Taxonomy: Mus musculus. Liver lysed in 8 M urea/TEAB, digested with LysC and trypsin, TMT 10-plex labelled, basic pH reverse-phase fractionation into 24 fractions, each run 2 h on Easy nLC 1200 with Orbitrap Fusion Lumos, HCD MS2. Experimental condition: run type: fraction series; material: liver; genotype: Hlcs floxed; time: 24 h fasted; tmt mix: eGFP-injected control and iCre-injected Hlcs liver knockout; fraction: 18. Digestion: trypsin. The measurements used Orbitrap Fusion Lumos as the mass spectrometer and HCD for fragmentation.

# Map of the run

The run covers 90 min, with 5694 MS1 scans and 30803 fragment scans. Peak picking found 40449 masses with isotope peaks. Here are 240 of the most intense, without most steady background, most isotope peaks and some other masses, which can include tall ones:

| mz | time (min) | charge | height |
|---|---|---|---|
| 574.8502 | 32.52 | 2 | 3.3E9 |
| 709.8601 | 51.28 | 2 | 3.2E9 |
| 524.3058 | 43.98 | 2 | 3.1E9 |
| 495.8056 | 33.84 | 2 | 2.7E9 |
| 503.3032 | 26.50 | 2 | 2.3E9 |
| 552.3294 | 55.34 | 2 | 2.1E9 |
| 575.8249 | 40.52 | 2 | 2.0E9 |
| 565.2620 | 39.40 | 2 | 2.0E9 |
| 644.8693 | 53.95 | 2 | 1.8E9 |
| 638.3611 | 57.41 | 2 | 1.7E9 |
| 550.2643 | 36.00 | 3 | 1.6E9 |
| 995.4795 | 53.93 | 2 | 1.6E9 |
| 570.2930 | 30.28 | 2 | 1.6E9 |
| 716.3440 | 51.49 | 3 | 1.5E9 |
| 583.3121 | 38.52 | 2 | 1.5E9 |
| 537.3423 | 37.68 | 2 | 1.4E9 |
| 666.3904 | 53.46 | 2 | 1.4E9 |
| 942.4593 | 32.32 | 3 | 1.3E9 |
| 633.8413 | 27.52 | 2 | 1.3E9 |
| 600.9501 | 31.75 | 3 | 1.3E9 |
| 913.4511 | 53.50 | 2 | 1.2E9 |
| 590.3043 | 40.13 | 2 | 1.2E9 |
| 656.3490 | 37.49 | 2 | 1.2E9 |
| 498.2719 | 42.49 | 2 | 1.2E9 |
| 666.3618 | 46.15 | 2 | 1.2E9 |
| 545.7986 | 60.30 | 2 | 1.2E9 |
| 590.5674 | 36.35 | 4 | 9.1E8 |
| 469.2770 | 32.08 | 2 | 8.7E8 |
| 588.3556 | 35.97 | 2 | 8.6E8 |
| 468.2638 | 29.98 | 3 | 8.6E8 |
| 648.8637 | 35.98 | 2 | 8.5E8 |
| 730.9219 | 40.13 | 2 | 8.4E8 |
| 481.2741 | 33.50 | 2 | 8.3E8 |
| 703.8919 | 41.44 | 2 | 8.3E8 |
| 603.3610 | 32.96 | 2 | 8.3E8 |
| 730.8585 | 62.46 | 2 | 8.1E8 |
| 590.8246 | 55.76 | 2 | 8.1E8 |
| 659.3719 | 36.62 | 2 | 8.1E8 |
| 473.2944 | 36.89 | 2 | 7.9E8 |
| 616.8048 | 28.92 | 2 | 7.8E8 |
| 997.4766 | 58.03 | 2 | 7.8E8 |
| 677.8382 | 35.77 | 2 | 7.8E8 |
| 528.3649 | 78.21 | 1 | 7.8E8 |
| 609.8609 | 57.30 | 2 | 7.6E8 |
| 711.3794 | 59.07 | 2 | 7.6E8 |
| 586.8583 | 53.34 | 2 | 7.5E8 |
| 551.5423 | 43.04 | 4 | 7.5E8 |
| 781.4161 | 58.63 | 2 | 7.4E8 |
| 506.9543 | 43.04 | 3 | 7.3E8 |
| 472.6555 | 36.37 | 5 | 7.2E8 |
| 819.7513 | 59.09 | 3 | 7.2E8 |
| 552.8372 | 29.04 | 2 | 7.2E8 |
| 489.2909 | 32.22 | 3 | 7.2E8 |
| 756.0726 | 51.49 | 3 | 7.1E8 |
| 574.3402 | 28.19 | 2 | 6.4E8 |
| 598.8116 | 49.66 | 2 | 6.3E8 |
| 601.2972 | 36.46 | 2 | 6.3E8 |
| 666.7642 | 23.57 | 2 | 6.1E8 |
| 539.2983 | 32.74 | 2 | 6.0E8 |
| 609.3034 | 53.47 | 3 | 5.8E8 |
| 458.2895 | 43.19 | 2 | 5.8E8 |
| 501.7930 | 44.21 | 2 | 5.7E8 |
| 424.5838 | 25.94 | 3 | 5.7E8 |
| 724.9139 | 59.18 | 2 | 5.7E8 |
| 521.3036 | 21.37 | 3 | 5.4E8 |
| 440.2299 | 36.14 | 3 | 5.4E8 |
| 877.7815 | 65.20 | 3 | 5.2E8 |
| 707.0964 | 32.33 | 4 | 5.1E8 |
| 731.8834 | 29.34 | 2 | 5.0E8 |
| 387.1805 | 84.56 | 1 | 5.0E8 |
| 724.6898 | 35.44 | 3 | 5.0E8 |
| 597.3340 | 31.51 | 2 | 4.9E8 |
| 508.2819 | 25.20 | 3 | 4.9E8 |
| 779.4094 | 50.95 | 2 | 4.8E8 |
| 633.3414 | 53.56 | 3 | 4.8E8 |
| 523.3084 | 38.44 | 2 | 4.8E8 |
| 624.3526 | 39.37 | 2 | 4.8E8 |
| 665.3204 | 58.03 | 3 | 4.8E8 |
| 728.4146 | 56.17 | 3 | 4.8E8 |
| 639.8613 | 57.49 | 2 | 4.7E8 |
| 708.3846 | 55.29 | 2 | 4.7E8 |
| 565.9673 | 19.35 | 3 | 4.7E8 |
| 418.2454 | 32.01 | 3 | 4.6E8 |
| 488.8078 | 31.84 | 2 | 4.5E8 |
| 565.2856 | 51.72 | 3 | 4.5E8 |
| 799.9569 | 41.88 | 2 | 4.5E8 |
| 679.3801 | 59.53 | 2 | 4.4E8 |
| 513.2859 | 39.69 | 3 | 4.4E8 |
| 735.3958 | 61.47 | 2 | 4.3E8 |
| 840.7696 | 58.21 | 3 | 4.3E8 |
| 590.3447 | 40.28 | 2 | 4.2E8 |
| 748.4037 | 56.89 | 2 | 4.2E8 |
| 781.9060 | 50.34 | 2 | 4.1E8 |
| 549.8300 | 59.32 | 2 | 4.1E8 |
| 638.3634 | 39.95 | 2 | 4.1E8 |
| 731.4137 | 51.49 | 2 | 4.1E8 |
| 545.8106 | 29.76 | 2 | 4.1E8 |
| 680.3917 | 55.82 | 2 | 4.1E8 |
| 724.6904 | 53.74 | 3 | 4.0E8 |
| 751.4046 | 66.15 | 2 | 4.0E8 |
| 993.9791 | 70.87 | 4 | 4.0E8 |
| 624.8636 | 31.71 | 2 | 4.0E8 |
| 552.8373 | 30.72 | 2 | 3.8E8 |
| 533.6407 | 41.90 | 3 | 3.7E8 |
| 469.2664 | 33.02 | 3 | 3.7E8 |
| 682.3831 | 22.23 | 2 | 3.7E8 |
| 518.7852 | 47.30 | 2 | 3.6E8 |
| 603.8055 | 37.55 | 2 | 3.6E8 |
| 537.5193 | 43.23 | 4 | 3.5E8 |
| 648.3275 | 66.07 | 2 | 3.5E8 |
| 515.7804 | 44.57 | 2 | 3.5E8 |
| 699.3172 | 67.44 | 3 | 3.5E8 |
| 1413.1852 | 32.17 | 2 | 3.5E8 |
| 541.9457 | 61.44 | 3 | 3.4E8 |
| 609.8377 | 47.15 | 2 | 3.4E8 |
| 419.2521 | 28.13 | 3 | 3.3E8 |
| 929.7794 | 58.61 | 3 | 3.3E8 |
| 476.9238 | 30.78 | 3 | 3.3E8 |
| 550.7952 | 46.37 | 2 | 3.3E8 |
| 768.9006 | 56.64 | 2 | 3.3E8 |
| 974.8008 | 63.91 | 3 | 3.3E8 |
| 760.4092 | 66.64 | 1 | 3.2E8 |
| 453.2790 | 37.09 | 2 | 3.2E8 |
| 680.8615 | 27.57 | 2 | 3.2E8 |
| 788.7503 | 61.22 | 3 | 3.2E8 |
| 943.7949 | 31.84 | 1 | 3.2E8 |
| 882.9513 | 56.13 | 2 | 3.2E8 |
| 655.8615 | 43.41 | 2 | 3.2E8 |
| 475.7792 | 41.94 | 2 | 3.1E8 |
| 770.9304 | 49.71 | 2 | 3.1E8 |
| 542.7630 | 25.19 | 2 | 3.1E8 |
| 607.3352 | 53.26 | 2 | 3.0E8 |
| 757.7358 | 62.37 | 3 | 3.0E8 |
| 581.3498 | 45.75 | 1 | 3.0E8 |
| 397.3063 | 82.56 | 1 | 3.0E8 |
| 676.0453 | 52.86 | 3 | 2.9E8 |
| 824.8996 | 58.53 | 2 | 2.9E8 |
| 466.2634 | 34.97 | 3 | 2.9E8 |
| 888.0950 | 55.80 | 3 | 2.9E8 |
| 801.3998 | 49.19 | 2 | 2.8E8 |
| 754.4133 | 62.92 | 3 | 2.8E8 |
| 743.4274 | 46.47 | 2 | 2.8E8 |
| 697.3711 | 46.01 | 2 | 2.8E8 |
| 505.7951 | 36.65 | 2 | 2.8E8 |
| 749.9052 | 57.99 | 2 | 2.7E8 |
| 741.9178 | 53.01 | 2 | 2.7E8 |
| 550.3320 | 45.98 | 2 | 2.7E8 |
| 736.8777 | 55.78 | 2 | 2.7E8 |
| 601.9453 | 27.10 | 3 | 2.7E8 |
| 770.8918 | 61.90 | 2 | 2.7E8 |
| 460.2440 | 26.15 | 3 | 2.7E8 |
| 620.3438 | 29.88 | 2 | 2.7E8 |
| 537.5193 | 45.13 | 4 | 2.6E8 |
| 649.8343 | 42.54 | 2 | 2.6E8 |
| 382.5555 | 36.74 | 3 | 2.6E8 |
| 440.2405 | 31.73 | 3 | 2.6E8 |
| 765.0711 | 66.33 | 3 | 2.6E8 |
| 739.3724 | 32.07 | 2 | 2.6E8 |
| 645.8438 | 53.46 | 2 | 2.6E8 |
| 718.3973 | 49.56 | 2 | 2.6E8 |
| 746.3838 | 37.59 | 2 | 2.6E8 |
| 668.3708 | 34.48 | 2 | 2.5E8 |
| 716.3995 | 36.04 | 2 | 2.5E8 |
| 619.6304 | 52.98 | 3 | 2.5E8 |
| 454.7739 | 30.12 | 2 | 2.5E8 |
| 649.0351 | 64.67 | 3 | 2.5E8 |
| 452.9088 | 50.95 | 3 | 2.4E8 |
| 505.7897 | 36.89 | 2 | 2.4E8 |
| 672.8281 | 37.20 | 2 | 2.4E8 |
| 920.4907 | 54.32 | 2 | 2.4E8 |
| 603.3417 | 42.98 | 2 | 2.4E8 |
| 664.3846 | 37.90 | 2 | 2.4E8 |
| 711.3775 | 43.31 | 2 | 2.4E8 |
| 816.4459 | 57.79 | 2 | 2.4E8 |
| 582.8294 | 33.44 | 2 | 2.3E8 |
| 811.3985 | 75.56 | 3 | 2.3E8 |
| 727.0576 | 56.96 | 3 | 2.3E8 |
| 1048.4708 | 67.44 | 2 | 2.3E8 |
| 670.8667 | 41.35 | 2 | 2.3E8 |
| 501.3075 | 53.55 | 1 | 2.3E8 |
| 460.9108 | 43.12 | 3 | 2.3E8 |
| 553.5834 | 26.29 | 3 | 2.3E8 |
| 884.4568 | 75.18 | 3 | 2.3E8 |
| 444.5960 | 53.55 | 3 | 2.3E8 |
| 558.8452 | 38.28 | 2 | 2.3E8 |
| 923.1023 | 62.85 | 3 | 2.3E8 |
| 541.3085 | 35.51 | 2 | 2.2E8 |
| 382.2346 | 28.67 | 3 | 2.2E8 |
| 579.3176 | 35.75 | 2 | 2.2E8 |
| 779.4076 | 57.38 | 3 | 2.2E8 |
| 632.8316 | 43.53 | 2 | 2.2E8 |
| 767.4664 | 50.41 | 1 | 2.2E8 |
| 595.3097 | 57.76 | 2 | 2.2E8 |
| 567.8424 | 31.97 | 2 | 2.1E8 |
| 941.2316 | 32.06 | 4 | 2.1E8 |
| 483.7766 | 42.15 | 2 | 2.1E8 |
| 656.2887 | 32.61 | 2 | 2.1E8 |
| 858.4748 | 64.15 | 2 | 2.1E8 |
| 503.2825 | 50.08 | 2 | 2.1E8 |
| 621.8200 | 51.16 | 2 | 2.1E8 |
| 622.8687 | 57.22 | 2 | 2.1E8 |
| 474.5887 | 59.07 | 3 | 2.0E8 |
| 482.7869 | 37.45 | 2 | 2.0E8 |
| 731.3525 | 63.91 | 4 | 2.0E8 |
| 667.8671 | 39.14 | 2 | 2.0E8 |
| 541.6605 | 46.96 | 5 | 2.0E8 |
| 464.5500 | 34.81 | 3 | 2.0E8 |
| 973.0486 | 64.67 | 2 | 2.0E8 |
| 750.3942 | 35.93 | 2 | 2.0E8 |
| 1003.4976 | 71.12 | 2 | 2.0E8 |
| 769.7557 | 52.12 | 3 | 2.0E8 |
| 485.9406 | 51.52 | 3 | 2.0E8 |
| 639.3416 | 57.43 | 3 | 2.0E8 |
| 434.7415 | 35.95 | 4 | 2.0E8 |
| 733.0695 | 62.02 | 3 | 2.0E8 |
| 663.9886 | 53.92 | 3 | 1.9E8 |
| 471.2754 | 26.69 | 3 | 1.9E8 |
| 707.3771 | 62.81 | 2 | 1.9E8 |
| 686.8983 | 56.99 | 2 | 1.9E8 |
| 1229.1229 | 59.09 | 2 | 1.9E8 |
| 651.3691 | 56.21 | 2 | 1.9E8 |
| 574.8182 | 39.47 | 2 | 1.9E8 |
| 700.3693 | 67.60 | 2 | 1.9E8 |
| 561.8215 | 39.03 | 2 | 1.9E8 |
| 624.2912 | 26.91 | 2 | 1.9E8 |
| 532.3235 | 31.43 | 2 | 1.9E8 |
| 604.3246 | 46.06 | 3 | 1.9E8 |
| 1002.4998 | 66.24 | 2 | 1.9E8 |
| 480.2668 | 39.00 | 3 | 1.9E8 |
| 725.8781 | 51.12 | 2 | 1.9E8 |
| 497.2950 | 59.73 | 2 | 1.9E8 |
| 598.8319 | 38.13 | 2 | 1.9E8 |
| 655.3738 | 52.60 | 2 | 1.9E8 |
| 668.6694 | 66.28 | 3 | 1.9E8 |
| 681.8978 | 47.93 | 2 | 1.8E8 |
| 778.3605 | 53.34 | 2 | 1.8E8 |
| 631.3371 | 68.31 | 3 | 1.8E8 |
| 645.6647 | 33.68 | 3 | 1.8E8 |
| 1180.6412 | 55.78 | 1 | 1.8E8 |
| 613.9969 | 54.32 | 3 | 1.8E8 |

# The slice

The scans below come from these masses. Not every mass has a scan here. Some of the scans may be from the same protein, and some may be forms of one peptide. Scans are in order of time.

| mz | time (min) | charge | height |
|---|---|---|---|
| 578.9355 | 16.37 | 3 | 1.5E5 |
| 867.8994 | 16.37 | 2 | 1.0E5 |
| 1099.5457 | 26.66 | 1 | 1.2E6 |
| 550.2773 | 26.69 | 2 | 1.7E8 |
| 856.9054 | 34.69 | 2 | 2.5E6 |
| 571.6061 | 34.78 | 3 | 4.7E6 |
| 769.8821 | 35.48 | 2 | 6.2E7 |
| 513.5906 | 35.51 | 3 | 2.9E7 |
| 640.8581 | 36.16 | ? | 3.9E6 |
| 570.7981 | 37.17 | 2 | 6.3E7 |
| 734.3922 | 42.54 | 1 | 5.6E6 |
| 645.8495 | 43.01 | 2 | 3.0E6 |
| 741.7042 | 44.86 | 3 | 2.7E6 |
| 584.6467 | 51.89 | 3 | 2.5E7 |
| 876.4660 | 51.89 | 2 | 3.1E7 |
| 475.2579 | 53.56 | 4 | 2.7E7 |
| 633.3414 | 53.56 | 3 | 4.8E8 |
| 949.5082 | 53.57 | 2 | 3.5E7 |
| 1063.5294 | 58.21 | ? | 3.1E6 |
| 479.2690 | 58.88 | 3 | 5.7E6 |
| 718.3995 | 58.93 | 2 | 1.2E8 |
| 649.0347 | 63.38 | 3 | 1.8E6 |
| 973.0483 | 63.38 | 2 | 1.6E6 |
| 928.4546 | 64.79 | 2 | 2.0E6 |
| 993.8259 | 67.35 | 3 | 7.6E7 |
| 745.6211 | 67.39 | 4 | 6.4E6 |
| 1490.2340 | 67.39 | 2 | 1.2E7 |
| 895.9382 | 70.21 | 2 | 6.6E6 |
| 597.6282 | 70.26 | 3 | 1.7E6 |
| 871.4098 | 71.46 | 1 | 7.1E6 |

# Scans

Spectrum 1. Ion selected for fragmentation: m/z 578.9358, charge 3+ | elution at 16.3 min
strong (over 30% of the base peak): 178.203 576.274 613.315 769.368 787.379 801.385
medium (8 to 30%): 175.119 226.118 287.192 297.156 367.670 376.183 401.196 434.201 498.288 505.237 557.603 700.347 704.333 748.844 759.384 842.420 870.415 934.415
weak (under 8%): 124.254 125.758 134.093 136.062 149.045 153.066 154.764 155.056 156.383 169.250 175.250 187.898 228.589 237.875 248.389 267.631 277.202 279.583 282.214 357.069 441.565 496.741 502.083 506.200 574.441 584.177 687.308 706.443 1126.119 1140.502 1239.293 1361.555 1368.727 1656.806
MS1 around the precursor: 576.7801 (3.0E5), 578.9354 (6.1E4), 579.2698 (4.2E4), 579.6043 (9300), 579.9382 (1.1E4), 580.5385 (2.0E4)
Ion assignments: 175.119 y1 +R | 434.201 y4 +SGD | 505.237 y5 +A | 576.274 y6 +A | 704.333 y7 +Q | 801.385 y8 +P | 401.196 y8 2+ | 287.192 b1 +[+229.1629]-G | 498.288 b3 +PN | 613.315 b4 +D | 700.347 b5 +S | 787.379 b6 +S | 934.415 b7 +M[+15.9949] | 687.308 y7-NH3 | 769.368 b6-H2O | 870.415 b7-CH4SO | 759.384 a6 | 557.603 precursor-CH4SO 3+ | 226.118 int. PQ | 297.156 int. PQA
Candidate: [+229.1629]-GPNDSSM[+15.9949]PQAASGDR
Reliability: 0.99
Protein: Nuclear receptor coactivator 2 (Ncoa2, Q61026)

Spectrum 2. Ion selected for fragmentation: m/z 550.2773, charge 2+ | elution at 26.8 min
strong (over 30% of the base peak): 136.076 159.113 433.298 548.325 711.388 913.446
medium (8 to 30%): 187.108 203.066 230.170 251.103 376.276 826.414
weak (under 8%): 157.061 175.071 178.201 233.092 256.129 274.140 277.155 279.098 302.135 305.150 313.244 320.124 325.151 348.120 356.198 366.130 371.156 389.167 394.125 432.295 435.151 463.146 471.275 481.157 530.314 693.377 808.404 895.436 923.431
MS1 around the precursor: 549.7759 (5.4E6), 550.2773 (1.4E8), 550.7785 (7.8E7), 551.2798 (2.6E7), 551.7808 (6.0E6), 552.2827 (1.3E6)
Ion assignments: 376.276 y1 +K[+229.1629] | 433.298 y2 +G | 548.325 y3 +D | 711.388 y4 +Y | 356.198 y4 2+ | 826.414 y5 +D | 913.446 y6 +S | 187.108 b2 +SV | 274.140 b3 +S | 389.167 b4 +D | 530.314 y3-H2O | 693.377 y4-H2O | 808.404 y5-H2O | 895.436 y6-H2O | 256.129 b3-H2O | 371.156 b4-H2O | 159.113 a2 | 175.071 int. SD-CO | 203.066 int. SD | 251.103 int. DY-CO | 279.098 int. DY | 302.135 int. VSD | 348.120 int. SDY-H2O | 366.130 int. SDY | 394.125 int. DYD | 481.157 int. SDYD | 136.076 imm. Y | 230.170 cleaved tag
Candidate: SVSDYDGK[+229.1629]
Reliability: 0.99
Protein: Protein disulfide-isomerase (P4hb, P09103)

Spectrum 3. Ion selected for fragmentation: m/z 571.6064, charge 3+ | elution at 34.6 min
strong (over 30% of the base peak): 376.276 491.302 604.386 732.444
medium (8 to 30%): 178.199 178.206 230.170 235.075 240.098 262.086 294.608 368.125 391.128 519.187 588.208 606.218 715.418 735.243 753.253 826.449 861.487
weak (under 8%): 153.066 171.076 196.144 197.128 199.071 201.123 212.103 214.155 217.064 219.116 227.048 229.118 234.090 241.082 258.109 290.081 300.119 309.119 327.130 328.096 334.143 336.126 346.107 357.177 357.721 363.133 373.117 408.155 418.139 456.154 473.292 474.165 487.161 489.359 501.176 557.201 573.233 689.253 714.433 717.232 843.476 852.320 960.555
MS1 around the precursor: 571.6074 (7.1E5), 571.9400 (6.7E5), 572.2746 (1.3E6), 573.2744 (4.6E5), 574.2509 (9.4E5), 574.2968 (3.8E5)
Ion assignments: 376.276 y1 +K[+229.1629] | 491.302 y2 +D | 604.386 y3 +L | 732.444 y4 +Q | 861.487 y5 +E | 960.555 y6 +V | 262.086 b2 +TC[+57.0215] | 391.128 b3 +E | 519.187 b4 +Q | 606.218 b5 +S | 753.253 b6 +M[+15.9949] | 852.320 b7 +V | 473.292 y2-H2O | 714.433 y4-H2O | 715.418 y4-NH3 | 357.721 y4-H2O 2+ | 843.476 y5-H2O | 373.117 b3-H2O | 501.176 b4-H2O | 588.208 b5-H2O | 689.253 b6-CH4SO | 735.243 b6-H2O | 234.090 a2 | 363.133 a3 | 201.123 int. VE-CO | 217.064 int. SM[+15.9949]-H2O | 229.118 int. VE | 235.075 int. SM[+15.9949] | 240.098 int. EQ-H2O | 258.109 int. EQ | 290.081 int. C[+57.0215]E | 334.143 int. SM[+15.9949]V | 357.177 int. VEQ | 418.139 int. C[+57.0215]EQ | 230.170 cleaved tag
Candidate: TC[+57.0215]EQSM[+15.9949]VEQLDK[+229.1629]
Reliability: 0.99
Protein: BRCA2 and CDKN1A-interacting protein (Bccip, Q9CWI3)

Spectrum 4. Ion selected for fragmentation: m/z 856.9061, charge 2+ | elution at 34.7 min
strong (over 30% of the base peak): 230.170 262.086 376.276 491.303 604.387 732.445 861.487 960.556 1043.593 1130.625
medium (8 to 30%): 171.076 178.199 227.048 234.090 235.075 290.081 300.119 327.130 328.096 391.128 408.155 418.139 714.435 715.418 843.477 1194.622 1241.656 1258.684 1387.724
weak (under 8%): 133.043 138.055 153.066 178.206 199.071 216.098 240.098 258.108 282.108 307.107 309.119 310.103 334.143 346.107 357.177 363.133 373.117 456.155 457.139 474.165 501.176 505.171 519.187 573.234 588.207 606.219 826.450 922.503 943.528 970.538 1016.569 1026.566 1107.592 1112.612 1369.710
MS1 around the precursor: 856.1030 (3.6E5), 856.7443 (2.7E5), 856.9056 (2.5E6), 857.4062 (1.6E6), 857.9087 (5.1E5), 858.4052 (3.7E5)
Same neutral mass as scan 3, in a different charge state and at about the same time. The peaks in common include that scan's b4, b5, y1, y2, y3, y4, y5 and y6.
Ion assignments: 376.276 y1 +K[+229.1629] | 491.303 y2 +D | 604.387 y3 +L | 732.445 y4 +Q | 861.487 y5 +E | 960.556 y6 +V | 1107.592 y7 +M[+15.9949] | 1194.622 y8 +S | 262.086 b2 +TC[+57.0215] | 391.128 b3 +E | 519.187 b4 +Q | 606.219 b5 +S | 714.435 y4-H2O | 715.418 y4-NH3 | 843.477 y5-H2O | 943.528 y6-NH3 | 1043.593 y7-CH4SO | 1130.625 y8-CH4SO | 1258.684 y9-CH4SO | 1387.724 y10-CH4SO | 373.117 b3-H2O | 501.176 b4-H2O | 588.207 b5-H2O | 234.090 a2 | 363.133 a3 | 216.098 int. QS | 235.075 int. SM[+15.9949] | 240.098 int. EQ-H2O | 258.108 int. EQ | 290.081 int. C[+57.0215]E | 334.143 int. SM[+15.9949]V | 357.177 int. VEQ | 418.139 int. C[+57.0215]EQ | 505.171 int. C[+57.0215]EQS | 133.043 imm. C(cam) | 230.170 cleaved tag
Candidate: TC[+57.0215]EQSM[+15.9949]VEQLDK[+229.1629]
Reliability: 0.99
Protein: BRCA2 and CDKN1A-interacting protein (Bccip, Q9CWI3)

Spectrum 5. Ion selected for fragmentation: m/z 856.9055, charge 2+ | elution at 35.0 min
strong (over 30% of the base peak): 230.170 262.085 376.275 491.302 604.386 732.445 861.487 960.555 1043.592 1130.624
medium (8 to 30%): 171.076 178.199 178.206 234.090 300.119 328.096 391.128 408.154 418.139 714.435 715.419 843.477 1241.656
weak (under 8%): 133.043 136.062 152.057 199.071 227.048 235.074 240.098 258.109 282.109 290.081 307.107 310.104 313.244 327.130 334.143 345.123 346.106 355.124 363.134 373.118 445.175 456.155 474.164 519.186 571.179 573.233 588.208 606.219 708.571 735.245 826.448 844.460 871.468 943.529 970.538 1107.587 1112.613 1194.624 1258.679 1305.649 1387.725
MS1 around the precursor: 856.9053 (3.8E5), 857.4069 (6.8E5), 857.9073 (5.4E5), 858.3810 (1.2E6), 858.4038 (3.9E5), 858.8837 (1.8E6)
Same neutral mass as scan 3, in a different charge state and at about the same time. Shared peaks include that scan's b4, b5, y1, y2, y3, y4, y5 and y6.
Ion assignments: 376.275 y1 +K[+229.1629] | 491.302 y2 +D | 604.386 y3 +L | 732.445 y4 +Q | 861.487 y5 +E | 960.555 y6 +V | 1107.587 y7 +M[+15.9949] | 1194.624 y8 +S | 262.085 b2 +TC[+57.0215] | 391.128 b3 +E | 519.186 b4 +Q | 606.219 b5 +S | 714.435 y4-H2O | 715.419 y4-NH3 | 843.477 y5-H2O | 844.460 y5-NH3 | 943.529 y6-NH3 | 1043.592 y7-CH4SO | 1130.624 y8-CH4SO | 1258.679 y9-CH4SO | 1305.649 y9-NH3 | 1387.725 y10-CH4SO | 373.118 b3-H2O | 588.208 b5-H2O | 735.245 b6-H2O | 234.090 a2 | 363.134 a3 | 235.074 int. SM[+15.9949] | 240.098 int. EQ-H2O | 258.109 int. EQ | 290.081 int. C[+57.0215]E | 334.143 int. SM[+15.9949]V | 418.139 int. C[+57.0215]EQ | 133.043 imm. C(cam) | 230.170 cleaved tag
Candidate: TC[+57.0215]EQSM[+15.9949]VEQLDK[+229.1629]
Reliability: 0.99
Protein: BRCA2 and CDKN1A-interacting protein (Bccip, Q9CWI3)

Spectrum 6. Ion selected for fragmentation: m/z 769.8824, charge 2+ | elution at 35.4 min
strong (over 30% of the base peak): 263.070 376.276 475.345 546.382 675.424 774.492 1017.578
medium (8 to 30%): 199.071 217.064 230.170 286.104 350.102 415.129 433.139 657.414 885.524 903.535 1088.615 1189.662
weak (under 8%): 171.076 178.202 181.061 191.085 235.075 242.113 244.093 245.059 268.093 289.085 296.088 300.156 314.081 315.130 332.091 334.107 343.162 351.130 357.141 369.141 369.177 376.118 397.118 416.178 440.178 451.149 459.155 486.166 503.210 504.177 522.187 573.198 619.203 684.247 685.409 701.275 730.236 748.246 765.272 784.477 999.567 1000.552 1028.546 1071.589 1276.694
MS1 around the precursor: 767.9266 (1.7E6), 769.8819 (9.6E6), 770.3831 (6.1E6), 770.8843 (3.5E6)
Ion assignments: 376.276 y1 +K[+229.1629] | 475.345 y2 +V | 546.382 y3 +A | 675.424 y4 +E | 774.492 y5 +V | 903.535 y6 +E | 1017.578 y7 +N | 1088.615 y8 +A | 1189.662 y9 +T | 1276.694 y10 +S | 263.070 b2 +M[+15.9949]D | 350.102 b3 +S | 451.149 b4 +T | 522.187 b5 +A | 765.272 b7 +NE | 657.414 y4-H2O | 885.524 y6-H2O | 999.567 y7-H2O | 1000.552 y7-NH3 | 1071.589 y8-NH3 | 199.071 b2-CH4SO | 245.059 b2-H2O | 286.104 b3-CH4SO | 332.091 b3-H2O | 433.139 b4-H2O | 504.177 b5-H2O | 619.203 b6-NH3 | 701.275 b7-CH4SO | 748.246 b7-NH3 | 235.075 a2 | 244.093 int. NE | 300.156 int. VEA | 315.130 int. ANE | 343.162 int. NEV | 416.178 int. TANE | 230.170 cleaved tag
Candidate: M[+15.9949]DSTANEVEAVK[+229.1629]
Reliability: 0.99
Protein: Protein disulfide-isomerase (P4hb, P09103)

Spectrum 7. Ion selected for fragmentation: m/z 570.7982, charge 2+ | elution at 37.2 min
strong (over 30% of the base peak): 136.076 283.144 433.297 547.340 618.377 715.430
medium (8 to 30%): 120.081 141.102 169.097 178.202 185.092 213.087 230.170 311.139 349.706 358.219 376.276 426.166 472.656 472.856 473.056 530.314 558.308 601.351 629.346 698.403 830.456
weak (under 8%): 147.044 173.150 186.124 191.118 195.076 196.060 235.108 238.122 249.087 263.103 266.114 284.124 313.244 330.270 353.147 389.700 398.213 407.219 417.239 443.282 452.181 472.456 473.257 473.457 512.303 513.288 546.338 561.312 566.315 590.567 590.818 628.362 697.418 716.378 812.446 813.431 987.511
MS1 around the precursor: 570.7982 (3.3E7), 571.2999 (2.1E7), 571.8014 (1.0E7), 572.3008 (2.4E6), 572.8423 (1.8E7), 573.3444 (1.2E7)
Ion assignments: 376.276 y1 +K[+229.1629] | 433.297 y2 +G | 547.340 y3 +N | 618.377 y4 +A | 715.430 y5 +P | 358.219 y5 2+ | 830.456 y6 +D | 311.139 b2 +YF | 426.166 b3 +D | 530.314 y3-NH3 | 601.351 y4-NH3 | 698.403 y5-NH3 | 349.706 y5-NH3 2+ | 812.446 y6-H2O | 813.431 y6-NH3 | 407.219 y6-NH3 2+ | 283.144 a2 | 141.102 int. PA-CO | 169.097 int. PA | 185.092 int. DP-CO | 213.087 int. DP | 235.108 int. FD-CO | 263.103 int. FD | 284.124 int. DPA | 120.081 imm. F | 136.076 imm. Y | 230.170 cleaved tag
Candidate: YFDPANGK[+229.1629]
Reliability: 0.99
Protein: Elongation factor 2 (Eef2, P58252)

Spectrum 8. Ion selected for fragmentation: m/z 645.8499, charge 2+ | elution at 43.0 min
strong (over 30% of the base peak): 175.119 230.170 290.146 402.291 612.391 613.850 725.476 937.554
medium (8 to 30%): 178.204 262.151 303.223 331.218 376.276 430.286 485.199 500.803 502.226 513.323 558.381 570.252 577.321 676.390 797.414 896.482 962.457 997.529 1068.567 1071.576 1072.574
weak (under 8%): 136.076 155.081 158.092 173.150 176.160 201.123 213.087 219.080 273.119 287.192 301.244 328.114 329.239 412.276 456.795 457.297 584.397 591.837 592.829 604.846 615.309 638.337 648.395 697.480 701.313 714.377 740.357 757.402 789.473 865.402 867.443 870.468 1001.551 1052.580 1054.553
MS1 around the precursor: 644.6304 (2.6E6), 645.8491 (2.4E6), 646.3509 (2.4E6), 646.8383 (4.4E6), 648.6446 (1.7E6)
Ion assignments: 175.119 y1 +R | 290.146 y2 +D | 502.226 y4 +PD | 615.309 y5 +I | 714.377 y6 +V | 331.218 b1 +[+229.1629]-T | 430.286 b2 +V | 577.321 b3 +M[+15.9949] | 676.390 b4 +V | 789.473 b5 +I | 1001.551 b7 +PD | 158.092 y1-NH3 | 273.119 y2-NH3 | 485.199 y4-NH3 | 797.414 y7-CH4SO | 896.482 y8-CH4SO | 412.276 b2-H2O | 513.323 b3-CH4SO | 612.391 b4-CH4SO | 725.476 b5-CH4SO | 937.554 b7-CH4SO | 1052.580 b8-CH4SO | 303.223 a1 | 402.291 a2 | 648.395 a4 | 613.850 precursor-CH4SO 2+ | 328.114 int. PDD | 230.170 cleaved tag
Candidate: [+229.1629]-TVM[+15.9949]VIPDDR
Reliability: 0.99
Protein: BRCA2 and CDKN1A-interacting protein (Bccip, Q9CWI3)

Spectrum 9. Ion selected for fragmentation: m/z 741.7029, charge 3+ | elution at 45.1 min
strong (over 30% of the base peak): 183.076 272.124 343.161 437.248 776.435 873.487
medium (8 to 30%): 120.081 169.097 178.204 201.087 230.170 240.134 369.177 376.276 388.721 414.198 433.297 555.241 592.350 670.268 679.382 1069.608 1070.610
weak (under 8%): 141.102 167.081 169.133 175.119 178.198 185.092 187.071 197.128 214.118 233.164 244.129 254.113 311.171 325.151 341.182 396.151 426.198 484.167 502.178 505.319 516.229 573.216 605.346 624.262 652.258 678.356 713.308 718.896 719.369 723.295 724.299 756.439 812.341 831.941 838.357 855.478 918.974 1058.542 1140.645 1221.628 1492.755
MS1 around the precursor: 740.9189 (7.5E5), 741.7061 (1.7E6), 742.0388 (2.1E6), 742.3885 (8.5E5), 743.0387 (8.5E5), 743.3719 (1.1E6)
Ion assignments: 376.276 y1 +K[+229.1629] | 505.319 y2 +E | 592.350 y3 +S | 679.382 y4 +S | 776.435 y5 +P | 388.721 y5 2+ | 873.487 y6 +P | 437.248 y6 2+ | 1069.608 y8 +PV | 1140.645 y9 +A | 201.087 b2 +[+42.0106]-SA | 272.124 b3 +A | 343.161 b4 +A | 414.198 b5 +A | 855.478 y6-H2O | 183.076 b2-H2O | 254.113 b3-H2O | 325.151 b4-H2O | 244.129 a3 | 141.102 int. AP-CO | 167.081 int. PS-H2O | 169.097 int. AP | 169.133 int. PV-CO | 185.092 int. PS | 187.071 int. EG | 197.128 int. PV | 214.118 int. AAA | 240.134 int. AAP | 311.171 int. AAAP | 369.177 int. PAAE | 426.198 int. PAAEG | 555.241 int. PAAEGE | 230.170 cleaved tag | 1070.610 y8 iso1
Candidate: [+42.0106]-SAAAAPAAEGEDAPVPPSSEK[+229.1629]
Reliability: 0.99
Protein: Protein DEK (Dek, Q7TNV0)

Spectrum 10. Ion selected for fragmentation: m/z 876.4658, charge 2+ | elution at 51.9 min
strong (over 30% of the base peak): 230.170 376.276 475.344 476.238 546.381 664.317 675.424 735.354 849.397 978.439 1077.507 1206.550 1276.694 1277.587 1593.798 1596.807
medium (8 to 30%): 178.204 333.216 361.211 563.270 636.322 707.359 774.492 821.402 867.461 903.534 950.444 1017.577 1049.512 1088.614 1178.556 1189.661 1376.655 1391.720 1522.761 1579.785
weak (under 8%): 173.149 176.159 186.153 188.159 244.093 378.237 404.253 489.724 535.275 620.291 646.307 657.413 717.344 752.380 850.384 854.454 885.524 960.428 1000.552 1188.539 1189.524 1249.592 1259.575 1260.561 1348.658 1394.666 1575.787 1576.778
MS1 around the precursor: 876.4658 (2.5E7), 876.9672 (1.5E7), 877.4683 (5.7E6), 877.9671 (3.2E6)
Relative to scan 6, this peptide measures about 213.17 Da heavier. Shared peaks include that scan's y3, y4, y5, y6, y7, y8, y9 and y10. Moved by the same mass: that scan's b2 to 476.238, b3 to 563.270, b4 to 664.317, b5 to 735.354, b7 to 978.439.
Ion assignments: 376.276 y1 +K[+229.1629] | 475.344 y2 +V | 546.381 y3 +A | 675.424 y4 +E | 774.492 y5 +V | 903.534 y6 +E | 1017.577 y7 +N | 1088.614 y8 +A | 1189.661 y9 +T | 1276.694 y10 +S | 1391.720 y11 +D | 361.211 b1 +[+229.1629]-M | 476.238 b2 +D | 563.270 b3 +S | 664.317 b4 +T | 735.354 b5 +A | 849.397 b6 +N | 978.439 b7 +E | 1077.507 b8 +V | 1206.550 b9 +E | 1277.587 b10 +A | 1376.655 b11 +V | 657.413 y4-H2O | 885.524 y6-H2O | 1000.552 y7-NH3 | 646.307 b4-H2O | 717.344 b5-H2O | 960.428 b7-H2O | 1188.539 b9-H2O | 1189.524 b9-NH3 | 1259.575 b10-H2O | 1260.561 b10-NH3 | 333.216 a1 | 535.275 a3 | 636.322 a4 | 707.359 a5 | 821.402 a6 | 950.444 a7 | 1049.512 a8 | 1178.556 a9 | 1249.592 a10 | 1348.658 a11 | 867.461 precursor-H2O 2+ | 244.093 int. NE | 230.170 cleaved tag
Candidate: [+229.1629]-MDSTANEVEAVK[+229.1629]
Reliability: 0.99
Protein: Protein disulfide-isomerase (P4hb, P09103)

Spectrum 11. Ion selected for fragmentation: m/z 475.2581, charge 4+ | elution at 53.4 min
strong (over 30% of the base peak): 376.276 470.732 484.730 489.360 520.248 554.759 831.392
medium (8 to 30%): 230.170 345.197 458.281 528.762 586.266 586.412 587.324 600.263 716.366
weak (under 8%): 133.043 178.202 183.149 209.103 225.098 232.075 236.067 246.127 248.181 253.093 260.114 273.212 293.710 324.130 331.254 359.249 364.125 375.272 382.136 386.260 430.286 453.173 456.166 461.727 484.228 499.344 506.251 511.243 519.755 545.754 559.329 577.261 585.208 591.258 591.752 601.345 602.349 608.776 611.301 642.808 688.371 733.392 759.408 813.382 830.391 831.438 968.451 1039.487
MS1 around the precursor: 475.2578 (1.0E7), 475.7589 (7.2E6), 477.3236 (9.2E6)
Ion assignments: 376.276 y1 +K[+229.1629] | 489.360 y2 +I | 586.412 y3 +P | 293.710 y3 2+ | 345.197 b1 +[+229.1629]-D | 458.281 b2 +L | 587.324 b3 +E | 716.366 b4 +E | 831.392 b5 +D | 968.451 b6 +H | 484.730 b6 2+ | 1039.487 b7 +A | 520.248 b7 2+ | 600.263 b8 2+ +C[+57.0215] | 359.249 y1-NH3 | 813.382 b5-H2O | 511.243 b7-H2O 2+ | 591.258 b8-H2O 2+ | 430.286 a2 | 559.329 a3 | 688.371 a4 | 209.103 int. HA | 225.098 int. DH-CO | 232.075 int. AC[+57.0215] | 253.093 int. DH | 324.130 int. DHA | 364.125 int. EDH-H2O | 382.136 int. EDH | 453.173 int. EDHA | 133.043 imm. C(cam) | 230.170 cleaved tag
Candidate: [+229.1629]-DLEEDHAC[+57.0215]IPIK[+229.1629]
Reliability: 0.99
Protein: Elongation factor 2 (Eef2, P58252)

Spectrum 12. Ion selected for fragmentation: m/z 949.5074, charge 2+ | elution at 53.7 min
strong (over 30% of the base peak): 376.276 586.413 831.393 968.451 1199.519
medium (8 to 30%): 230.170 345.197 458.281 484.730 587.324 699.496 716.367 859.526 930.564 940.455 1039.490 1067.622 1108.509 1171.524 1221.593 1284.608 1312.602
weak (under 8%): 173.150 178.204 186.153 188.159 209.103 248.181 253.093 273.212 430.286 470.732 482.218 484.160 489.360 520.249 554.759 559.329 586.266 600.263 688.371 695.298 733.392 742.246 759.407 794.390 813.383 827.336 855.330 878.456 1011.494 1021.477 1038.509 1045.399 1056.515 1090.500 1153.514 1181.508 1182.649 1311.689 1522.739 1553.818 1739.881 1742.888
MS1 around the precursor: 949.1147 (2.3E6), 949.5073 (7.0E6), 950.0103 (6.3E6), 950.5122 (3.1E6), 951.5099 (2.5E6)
The same neutral mass as scan 11, in a different charge state and at about the same time. Shared peaks include that scan's b6, b6 2+, b7, b7 2+, b8 2+, y1, y2 and y3.
Ion assignments: 376.276 y1 +K[+229.1629] | 489.360 y2 +I | 586.413 y3 +P | 699.496 y4 +I | 859.526 y5 +C[+57.0215] | 930.564 y6 +A | 1067.622 y7 +H | 1182.649 y8 +D | 1311.689 y9 +E | 1553.818 y11 +LE | 345.197 b1 +[+229.1629]-D | 458.281 b2 +L | 587.324 b3 +E | 716.367 b4 +E | 831.393 b5 +D | 968.451 b6 +H | 484.730 b6 2+ | 1039.490 b7 +A | 520.249 b7 2+ | 1199.519 b8 +C[+57.0215] | 600.263 b8 2+ | 1312.602 b9 +I | 1522.739 b11 +PI | 813.383 b5-H2O | 1021.477 b7-H2O | 1181.508 b8-H2O | 430.286 a2 | 559.329 a3 | 688.371 a4 | 940.455 a6 | 1011.494 a7 | 1171.524 a8 | 1284.608 a9 | 209.103 int. HA | 253.093 int. DH | 482.218 int. HAC[+57.0215]I | 484.160 int. DHAC[+57.0215] | 230.170 cleaved tag
Candidate: [+229.1629]-DLEEDHAC[+57.0215]IPIK[+229.1629]
Reliability: 0.99
Protein: Elongation factor 2 (Eef2, P58252)

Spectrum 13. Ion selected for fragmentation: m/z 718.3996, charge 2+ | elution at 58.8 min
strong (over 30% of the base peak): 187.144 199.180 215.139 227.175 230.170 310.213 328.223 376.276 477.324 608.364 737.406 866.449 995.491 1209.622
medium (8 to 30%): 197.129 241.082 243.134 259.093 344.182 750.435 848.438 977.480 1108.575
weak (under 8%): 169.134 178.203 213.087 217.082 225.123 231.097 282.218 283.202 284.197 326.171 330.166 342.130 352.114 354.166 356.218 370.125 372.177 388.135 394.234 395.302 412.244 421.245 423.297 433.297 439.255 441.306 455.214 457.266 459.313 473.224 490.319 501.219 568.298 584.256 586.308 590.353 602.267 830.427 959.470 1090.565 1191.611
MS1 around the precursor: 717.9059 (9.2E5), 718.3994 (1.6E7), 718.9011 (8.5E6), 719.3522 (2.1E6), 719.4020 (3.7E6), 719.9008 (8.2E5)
Ion assignments: 376.276 y1 +K[+229.1629] | 477.324 y2 +T | 608.364 y3 +M | 737.406 y4 +E | 866.449 y5 +E | 995.491 y6 +E | 1108.575 y7 +L | 1209.622 y8 +T | 227.175 b2 +LI | 328.223 b3 +T | 441.306 b4 +L | 959.470 b8 | 459.313 y2-H2O | 590.353 y3-H2O | 848.438 y5-H2O | 977.480 y6-H2O | 1090.565 y7-H2O | 1191.611 y8-H2O | 310.213 b3-H2O | 423.297 b4-H2O | 199.180 a2 | 187.144 int. IT-CO | 197.129 int. IT-H2O | 215.139 int. IT | 225.123 int. LE-H2O | 231.097 int. EE-CO | 241.082 int. EE-H2O | 243.134 int. LE | 259.093 int. EE | 326.171 int. TLE-H2O | 344.182 int. TLE | 354.166 int. LEE-H2O | 370.125 int. EEE-H2O | 372.177 int. LEE | 388.135 int. EEE | 457.266 int. ITLE | 473.224 int. TLEE | 501.219 int. LEEE | 230.170 cleaved tag
Candidate: LITLEEEMTK[+229.1629]
Reliability: 0.99
Protein: Protein disulfide-isomerase (P4hb, P09103)

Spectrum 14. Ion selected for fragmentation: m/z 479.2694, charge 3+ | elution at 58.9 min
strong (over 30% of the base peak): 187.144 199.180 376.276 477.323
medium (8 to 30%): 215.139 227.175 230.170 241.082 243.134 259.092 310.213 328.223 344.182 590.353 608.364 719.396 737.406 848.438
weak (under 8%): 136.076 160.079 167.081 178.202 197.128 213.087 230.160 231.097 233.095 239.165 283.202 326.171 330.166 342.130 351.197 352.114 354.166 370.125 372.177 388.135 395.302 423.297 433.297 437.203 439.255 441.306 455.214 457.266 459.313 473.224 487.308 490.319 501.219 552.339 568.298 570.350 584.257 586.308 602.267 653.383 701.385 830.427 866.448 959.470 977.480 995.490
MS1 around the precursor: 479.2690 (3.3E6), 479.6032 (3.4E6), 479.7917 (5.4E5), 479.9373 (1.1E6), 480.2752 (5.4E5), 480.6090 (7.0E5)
The same neutral mass as scan 13, at another charge and at about the same time. Recurring here: scan 13's b4, b8, y1, y2, y3, y4, y5 and y6.
Ion assignments: 376.276 y1 +K[+229.1629] | 477.323 y2 +T | 239.165 y2 2+ | 608.364 y3 +M | 737.406 y4 +E | 866.448 y5 +E | 995.490 y6 +E | 227.175 b2 +LI | 328.223 b3 +T | 441.306 b4 +L | 570.350 b5 +E | 959.470 b8 +EEM | 459.313 y2-H2O | 230.160 y2-H2O 2+ | 590.353 y3-H2O | 719.396 y4-H2O | 848.438 y5-H2O | 977.480 y6-H2O | 310.213 b3-H2O | 423.297 b4-H2O | 552.339 b5-H2O | 199.180 a2 | 187.144 int. IT-CO | 197.128 int. IT-H2O | 215.139 int. IT | 231.097 int. EE-CO | 233.095 int. MT | 241.082 int. EE-H2O | 243.134 int. LE | 259.092 int. EE | 326.171 int. TLE-H2O | 344.182 int. TLE | 354.166 int. LEE-H2O | 370.125 int. EEE-H2O | 372.177 int. LEE | 388.135 int. EEE | 457.266 int. ITLE | 473.224 int. TLEE | 501.219 int. LEEE | 230.170 cleaved tag
Candidate: LITLEEEMTK[+229.1629]
Reliability: 0.99
Protein: Protein disulfide-isomerase (P4hb, P09103)

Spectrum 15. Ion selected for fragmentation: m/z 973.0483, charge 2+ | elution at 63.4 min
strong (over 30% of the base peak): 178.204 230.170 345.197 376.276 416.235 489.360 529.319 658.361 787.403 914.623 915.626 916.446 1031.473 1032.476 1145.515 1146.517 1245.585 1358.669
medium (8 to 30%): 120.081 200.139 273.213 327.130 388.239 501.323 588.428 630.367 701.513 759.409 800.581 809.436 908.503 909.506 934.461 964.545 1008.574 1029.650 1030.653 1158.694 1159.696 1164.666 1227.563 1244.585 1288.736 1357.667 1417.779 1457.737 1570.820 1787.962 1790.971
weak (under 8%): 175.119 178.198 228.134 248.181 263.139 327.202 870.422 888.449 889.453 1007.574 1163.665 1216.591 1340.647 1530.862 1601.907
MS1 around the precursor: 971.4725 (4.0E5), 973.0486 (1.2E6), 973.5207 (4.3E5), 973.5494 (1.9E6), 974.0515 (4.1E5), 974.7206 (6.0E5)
Ion assignments: 376.276 y1 +K[+229.1629] | 489.360 y2 +L | 588.428 y3 +V | 701.513 y4 +L | 800.581 y5 +V | 914.623 y6 +N | 1029.650 y7 +D | 1158.694 y8 +E | 345.197 b1 +[+229.1629]-D | 416.235 b2 +A | 529.319 b3 +L | 658.361 b4 +E | 787.403 b5 +E | 916.446 b6 +E | 1031.473 b7 +D | 1145.515 b8 +N | 1244.585 b9 +V | 1357.667 b10 +L | 1227.563 b9-NH3 | 1340.647 b10-NH3 | 388.239 a2 | 501.323 a3 | 630.367 a4 | 759.409 a5 | 888.449 a6 | 1216.591 a9 | 327.202 int. NVL | 230.170 cleaved tag | 889.453 a6 iso1 | 915.626 y6 iso1 | 1032.476 b7 iso1 | 1146.517 b8 iso1 | 1159.696 y8 iso1
Candidate: [+229.1629]-DALEEEDNVLVLK[+229.1629]
Reliability: 0.99
Protein: Protein disulfide-isomerase (P4hb, P09103)

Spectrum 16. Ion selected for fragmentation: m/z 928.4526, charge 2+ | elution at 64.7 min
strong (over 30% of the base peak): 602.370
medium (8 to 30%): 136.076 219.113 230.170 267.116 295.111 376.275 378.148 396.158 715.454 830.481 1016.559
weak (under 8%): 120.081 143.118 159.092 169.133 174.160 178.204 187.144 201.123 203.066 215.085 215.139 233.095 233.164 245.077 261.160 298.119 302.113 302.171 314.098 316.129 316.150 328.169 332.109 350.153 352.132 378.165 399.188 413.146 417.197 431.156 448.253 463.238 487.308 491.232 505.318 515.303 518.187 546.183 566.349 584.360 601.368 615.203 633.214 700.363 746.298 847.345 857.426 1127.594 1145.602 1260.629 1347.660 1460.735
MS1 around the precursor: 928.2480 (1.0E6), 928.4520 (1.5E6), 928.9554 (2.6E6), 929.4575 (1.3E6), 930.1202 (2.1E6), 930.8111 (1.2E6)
Ion assignments: 376.275 y1 +K[+229.1629] | 505.318 y2 +E | 602.370 y3 +P | 715.454 y4 +I | 830.481 y5 +D | 1016.559 y6 +W | 1145.602 y7 +E | 1260.629 y8 +D | 1347.660 y9 +S | 1460.735 y10 +I | 295.111 b2 +YM | 396.158 b3 +T | 487.308 y2-H2O | 584.360 y3-H2O | 1127.594 y7-H2O | 378.148 b3-H2O | 491.232 b4-H2O | 267.116 a2 | 187.144 int. TI-CO | 201.123 int. IS | 203.066 int. SD | 215.085 int. MT-H2O | 215.139 int. TI | 233.095 int. MT | 245.077 int. DE | 298.119 int. EW-H2O | 302.113 int. WD | 302.171 int. TIS | 314.098 int. SDE-H2O | 316.129 int. EW | 316.150 int. ISD | 332.109 int. SDE | 413.146 int. DEW-H2O | 417.197 int. TISD | 431.156 int. DEW | 518.187 int. SDEW | 546.183 int. DEWD | 136.076 imm. Y | 159.092 imm. W | 230.170 cleaved tag
Candidate: YMTISDEWDIPEK[+229.1629]
Reliability: 0.99
Protein: Eukaryotic translation initiation factor 3 subunit B (Eif3b, Q8JZQ9)

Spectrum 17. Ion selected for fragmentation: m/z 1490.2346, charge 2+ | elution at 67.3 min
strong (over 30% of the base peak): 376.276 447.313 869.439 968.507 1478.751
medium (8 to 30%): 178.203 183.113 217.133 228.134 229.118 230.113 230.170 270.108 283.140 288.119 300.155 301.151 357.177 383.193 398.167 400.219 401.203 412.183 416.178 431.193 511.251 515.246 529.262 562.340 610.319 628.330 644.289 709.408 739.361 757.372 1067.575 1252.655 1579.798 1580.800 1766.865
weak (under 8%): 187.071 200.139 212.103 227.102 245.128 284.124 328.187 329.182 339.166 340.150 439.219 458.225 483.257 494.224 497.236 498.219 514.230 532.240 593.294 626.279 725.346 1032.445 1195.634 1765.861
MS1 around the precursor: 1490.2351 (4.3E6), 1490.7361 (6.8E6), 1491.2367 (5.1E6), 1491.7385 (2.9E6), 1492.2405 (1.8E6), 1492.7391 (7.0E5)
Ion assignments: 376.276 y1 +K[+229.1629] | 447.313 y2 +A | 562.340 y3 +D | 709.408 y4 +F | 869.439 y5 +C[+57.0215] | 968.507 y6 +V | 1067.575 y7 +V | 1195.634 y8 +Q | 1252.655 y9 +G | 1478.751 y11 +PE | 1579.798 y12 +T | 1765.861 y14 +GE | 229.118 b2 +ID | 300.155 b3 +A | 401.203 b4 +T | 529.262 b5 +Q | 628.330 b6 +V | 757.372 b7 +E | 383.193 b4-H2O | 511.251 b5-H2O | 610.319 b6-H2O | 739.361 b7-H2O | 187.071 int. DA | 200.139 int. QV-CO | 212.103 int. NP | 217.133 int. PF-CO | 227.102 int. PE | 228.134 int. QV | 230.113 int. TQ | 245.128 int. PF | 270.108 int. DAT-H2O | 283.140 int. ATQ-H2O | 284.124 int. PEG | 288.119 int. DAT | 301.151 int. ATQ | 328.187 int. VEV | 329.182 int. TQV | 339.166 int. QVE-H2O | 357.177 int. QVE | 400.219 int. ATQV | 412.183 int. PEGQ | 416.178 int. DATQ | 431.193 int. PFGE | 458.225 int. TQVE | 532.240 int. PFGET | 230.170 cleaved tag | 1580.800 y12 iso1 | 1766.865 y14 iso1
Candidate: IDATQVEVNPFGETPEGQVVC[+57.0215]FDAK[+229.1629]
Reliability: 0.99
Protein: Succinate--CoA ligase [GDP-forming] subunit beta, mitochondrial (Suclg2, Q9Z2I8)

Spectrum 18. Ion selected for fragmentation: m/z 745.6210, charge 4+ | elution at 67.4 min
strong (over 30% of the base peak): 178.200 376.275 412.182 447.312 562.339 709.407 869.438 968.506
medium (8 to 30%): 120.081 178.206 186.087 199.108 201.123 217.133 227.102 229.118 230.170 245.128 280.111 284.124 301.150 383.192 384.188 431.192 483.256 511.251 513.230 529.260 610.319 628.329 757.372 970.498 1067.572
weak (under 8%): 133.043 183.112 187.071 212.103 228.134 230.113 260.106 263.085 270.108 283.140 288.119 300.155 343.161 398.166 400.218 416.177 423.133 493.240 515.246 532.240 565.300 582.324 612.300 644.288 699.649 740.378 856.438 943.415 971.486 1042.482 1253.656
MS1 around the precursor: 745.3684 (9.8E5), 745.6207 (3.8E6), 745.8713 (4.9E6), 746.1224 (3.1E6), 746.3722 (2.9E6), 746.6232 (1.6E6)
Same neutral mass as scan 17, in a different charge state and at about the same time. Recurring here: scan 17's b7, y1, y2, y3, y4, y5, y6 and y7.
Ion assignments: 376.275 y1 +K[+229.1629] | 447.312 y2 +A | 562.339 y3 +D | 709.407 y4 +F | 869.438 y5 +C[+57.0215] | 968.506 y6 +V | 1067.572 y7 +V | 229.118 b2 +ID | 300.155 b3 +A | 529.260 b5 +TQ | 628.329 b6 +V | 757.372 b7 +E | 856.438 b8 +V | 383.192 b4-H2O | 511.251 b5-H2O | 610.319 b6-H2O | 201.123 a2 | 186.087 int. GQ | 187.071 int. DA | 199.108 int. TP | 212.103 int. NP | 217.133 int. PF-CO | 227.102 int. PE | 228.134 int. QV | 230.113 int. TQ | 245.128 int. PF | 260.106 int. VC[+57.0215] | 270.108 int. DAT-H2O | 283.140 int. ATQ-H2O | 284.124 int. PEG | 288.119 int. DAT | 301.150 int. ATQ | 343.161 int. EVN | 400.218 int. ATQV | 412.182 int. PEGQ | 416.177 int. DATQ | 423.133 int. C[+57.0215]FD | 431.192 int. PFGE | 532.240 int. PFGET | 120.081 imm. F | 133.043 imm. C(cam) | 230.170 cleaved tag
Candidate: IDATQVEVNPFGETPEGQVVC[+57.0215]FDAK[+229.1629]
Reliability: 0.99
Protein: Succinate--CoA ligase [GDP-forming] subunit beta, mitochondrial (Suclg2, Q9Z2I8)

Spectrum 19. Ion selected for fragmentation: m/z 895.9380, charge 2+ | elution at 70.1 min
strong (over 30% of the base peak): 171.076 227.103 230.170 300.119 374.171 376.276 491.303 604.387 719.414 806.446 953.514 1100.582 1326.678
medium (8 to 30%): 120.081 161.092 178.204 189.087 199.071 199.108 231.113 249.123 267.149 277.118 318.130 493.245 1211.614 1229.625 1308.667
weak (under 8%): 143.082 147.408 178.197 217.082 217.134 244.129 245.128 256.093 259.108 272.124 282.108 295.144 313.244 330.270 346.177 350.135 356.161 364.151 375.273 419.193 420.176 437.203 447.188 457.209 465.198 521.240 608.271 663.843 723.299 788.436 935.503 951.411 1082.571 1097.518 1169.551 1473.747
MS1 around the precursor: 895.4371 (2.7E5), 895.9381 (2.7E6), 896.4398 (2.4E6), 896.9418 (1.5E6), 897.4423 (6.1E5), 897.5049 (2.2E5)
Ion assignments: 376.276 y1 +K[+229.1629] | 491.303 y2 +D | 604.387 y3 +L | 719.414 y4 +D | 806.446 y5 +S | 953.514 y6 +F | 1100.582 y7 +F | 1229.625 y8 +E | 1326.678 y9 +P | 663.843 y9 2+ | 1473.747 y10 +F | 189.087 b2 +TS | 318.130 b3 +E | 465.198 b4 +F | 788.436 y5-H2O | 935.503 y6-H2O | 1082.571 y7-H2O | 1211.614 y8-H2O | 1308.667 y9-H2O | 171.076 b2-H2O | 300.119 b3-H2O | 447.188 b4-H2O | 161.092 a2 | 437.203 a4 | 199.071 int. SE-H2O | 199.108 int. PE-CO | 217.082 int. SE | 217.134 int. FP-CO | 227.103 int. PE | 245.128 int. FP | 249.123 int. EF-CO | 259.108 int. EF-H2O | 267.149 int. FF-CO | 277.118 int. EF | 295.144 int. FF | 350.135 int. FSD | 356.161 int. EFP-H2O | 364.151 int. SEF | 374.171 int. EFP | 521.240 int. FPEF | 608.271 int. PEFFS | 723.299 int. PEFFSD | 120.081 imm. F | 230.170 cleaved tag
Candidate: TSEFPEFFSDLDK[+229.1629]
Reliability: 0.99
Protein: ATP-binding cassette sub-family A member 6 (Abca6, Q8K441)

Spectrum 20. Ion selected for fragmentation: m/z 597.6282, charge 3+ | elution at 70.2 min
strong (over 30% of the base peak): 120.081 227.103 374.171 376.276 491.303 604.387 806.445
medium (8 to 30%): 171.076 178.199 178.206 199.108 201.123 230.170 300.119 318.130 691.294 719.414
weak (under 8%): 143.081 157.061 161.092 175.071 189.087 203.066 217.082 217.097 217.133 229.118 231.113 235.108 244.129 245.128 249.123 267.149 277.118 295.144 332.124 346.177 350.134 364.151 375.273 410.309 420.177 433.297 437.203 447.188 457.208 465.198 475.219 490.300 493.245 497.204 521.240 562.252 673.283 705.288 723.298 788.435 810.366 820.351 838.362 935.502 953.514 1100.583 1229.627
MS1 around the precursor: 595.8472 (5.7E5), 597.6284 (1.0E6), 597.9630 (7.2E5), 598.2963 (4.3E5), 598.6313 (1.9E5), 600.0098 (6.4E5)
Same neutral mass as scan 19, in a different charge state and at about the same time. Recurring here: scan 19's y1, y2, y3, y4, y5, y6, y7 and y8.
Ion assignments: 376.276 y1 +K[+229.1629] | 491.303 y2 +D | 604.387 y3 +L | 719.414 y4 +D | 806.445 y5 +S | 953.514 y6 +F | 1100.583 y7 +F | 1229.627 y8 +E | 189.087 b2 +TS | 318.130 b3 +E | 465.198 b4 +F | 562.252 b5 +P | 691.294 b6 +E | 838.362 b7 +F | 788.435 y5-H2O | 935.502 y6-H2O | 171.076 b2-H2O | 300.119 b3-H2O | 447.188 b4-H2O | 673.283 b6-H2O | 820.351 b7-H2O | 161.092 a2 | 437.203 a4 | 810.366 a7 | 175.071 int. SD-CO | 199.108 int. PE-CO | 201.123 int. DL-CO | 203.066 int. SD | 217.082 int. SE | 217.097 int. FS-H2O | 217.133 int. FP-CO | 227.103 int. PE | 229.118 int. DL | 235.108 int. FS | 245.128 int. FP | 249.123 int. EF-CO | 267.149 int. FF-CO | 277.118 int. EF | 295.144 int. FF | 332.124 int. FSD-H2O | 350.134 int. FSD | 364.151 int. SEF | 374.171 int. EFP | 497.204 int. FFSD | 521.240 int. FPEF | 723.298 int. PEFFSD | 120.081 imm. F | 230.170 cleaved tag
Candidate: TSEFPEFFSDLDK[+229.1629]
Reliability: 0.99
Protein: ATP-binding cassette sub-family A member 6 (Abca6, Q8K441)

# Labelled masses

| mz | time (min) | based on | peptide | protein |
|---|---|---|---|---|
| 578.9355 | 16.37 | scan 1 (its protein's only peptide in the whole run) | [+229.1629]-GPNDSSM[+15.9949]PQAASGDR | Ncoa2 (rests on one peptide) |
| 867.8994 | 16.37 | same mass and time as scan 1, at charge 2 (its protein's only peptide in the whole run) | [+229.1629]-GPNDSSM[+15.9949]PQAASGDR | Ncoa2 (rests on one peptide) |
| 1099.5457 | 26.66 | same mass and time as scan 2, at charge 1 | SVSDYDGK[+229.1629] | P4hb |
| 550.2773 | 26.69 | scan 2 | SVSDYDGK[+229.1629] | P4hb |
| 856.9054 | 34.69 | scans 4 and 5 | TC[+57.0215]EQSM[+15.9949]VEQLDK[+229.1629] | Bccip |
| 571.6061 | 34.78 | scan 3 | TC[+57.0215]EQSM[+15.9949]VEQLDK[+229.1629] | Bccip |
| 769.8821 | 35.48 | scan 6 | M[+15.9949]DSTANEVEAVK[+229.1629] | P4hb |
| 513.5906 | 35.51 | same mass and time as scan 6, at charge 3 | M[+15.9949]DSTANEVEAVK[+229.1629] | P4hb |
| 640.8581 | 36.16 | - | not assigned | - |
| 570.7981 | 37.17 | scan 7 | YFDPANGK[+229.1629] | Eef2 |
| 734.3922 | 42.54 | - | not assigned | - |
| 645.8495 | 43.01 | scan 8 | [+229.1629]-TVM[+15.9949]VIPDDR | Bccip |
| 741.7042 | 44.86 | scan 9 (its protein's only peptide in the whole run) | [+42.0106]-SAAAAPAAEGEDAPVPPSSEK[+229.1629] | Dek (rests on one peptide) |
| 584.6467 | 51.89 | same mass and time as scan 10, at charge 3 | [+229.1629]-MDSTANEVEAVK[+229.1629] | P4hb |
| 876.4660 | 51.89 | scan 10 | [+229.1629]-MDSTANEVEAVK[+229.1629] | P4hb |
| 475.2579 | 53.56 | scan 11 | [+229.1629]-DLEEDHAC[+57.0215]IPIK[+229.1629] | Eef2 |
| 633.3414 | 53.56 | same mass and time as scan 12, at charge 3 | [+229.1629]-DLEEDHAC[+57.0215]IPIK[+229.1629] | Eef2 |
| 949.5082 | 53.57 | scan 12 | [+229.1629]-DLEEDHAC[+57.0215]IPIK[+229.1629] | Eef2 |
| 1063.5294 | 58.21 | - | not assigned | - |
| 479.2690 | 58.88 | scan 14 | LITLEEEMTK[+229.1629] | P4hb |
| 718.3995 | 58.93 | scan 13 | LITLEEEMTK[+229.1629] | P4hb |
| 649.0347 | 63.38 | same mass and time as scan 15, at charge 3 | [+229.1629]-DALEEEDNVLVLK[+229.1629] | P4hb |
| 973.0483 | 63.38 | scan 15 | [+229.1629]-DALEEEDNVLVLK[+229.1629] | P4hb |
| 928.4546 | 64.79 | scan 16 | YMTISDEWDIPEK[+229.1629] | Eif3b |
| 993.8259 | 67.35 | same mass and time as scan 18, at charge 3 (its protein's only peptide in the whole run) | IDATQVEVNPFGETPEGQVVC[+57.0215]FDAK[+229.1629] | Suclg2 (rests on one peptide) |
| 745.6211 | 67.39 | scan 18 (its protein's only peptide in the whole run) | IDATQVEVNPFGETPEGQVVC[+57.0215]FDAK[+229.1629] | Suclg2 (rests on one peptide) |
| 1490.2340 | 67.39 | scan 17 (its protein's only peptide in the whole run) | IDATQVEVNPFGETPEGQVVC[+57.0215]FDAK[+229.1629] | Suclg2 (rests on one peptide) |
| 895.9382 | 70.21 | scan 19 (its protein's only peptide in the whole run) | TSEFPEFFSDLDK[+229.1629] | Abca6 (rests on one peptide) |
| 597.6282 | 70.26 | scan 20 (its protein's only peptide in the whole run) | TSEFPEFFSDLDK[+229.1629] | Abca6 (rests on one peptide) |
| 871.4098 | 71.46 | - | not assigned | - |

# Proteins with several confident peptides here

- Scans 2, 6, 10, 13, 14 and 15: 4 peptides of Protein disulfide-isomerase (P4hb, P09103). These scans cover residues 20-32, 266-273, 319-328 and 427-438 of its 509 residues.
- Scans 3, 4, 5 and 8: 2 peptides of BRCA2 and CDKN1A-interacting protein (Bccip, Q9CWI3). These scans cover residues 158-169 and 294-302 of its 316 residues.
- Scans 7, 11 and 12: 2 peptides of Elongation factor 2 (Eef2, P58252). These scans cover residues 265-272 and 560-571 of its 858 residues.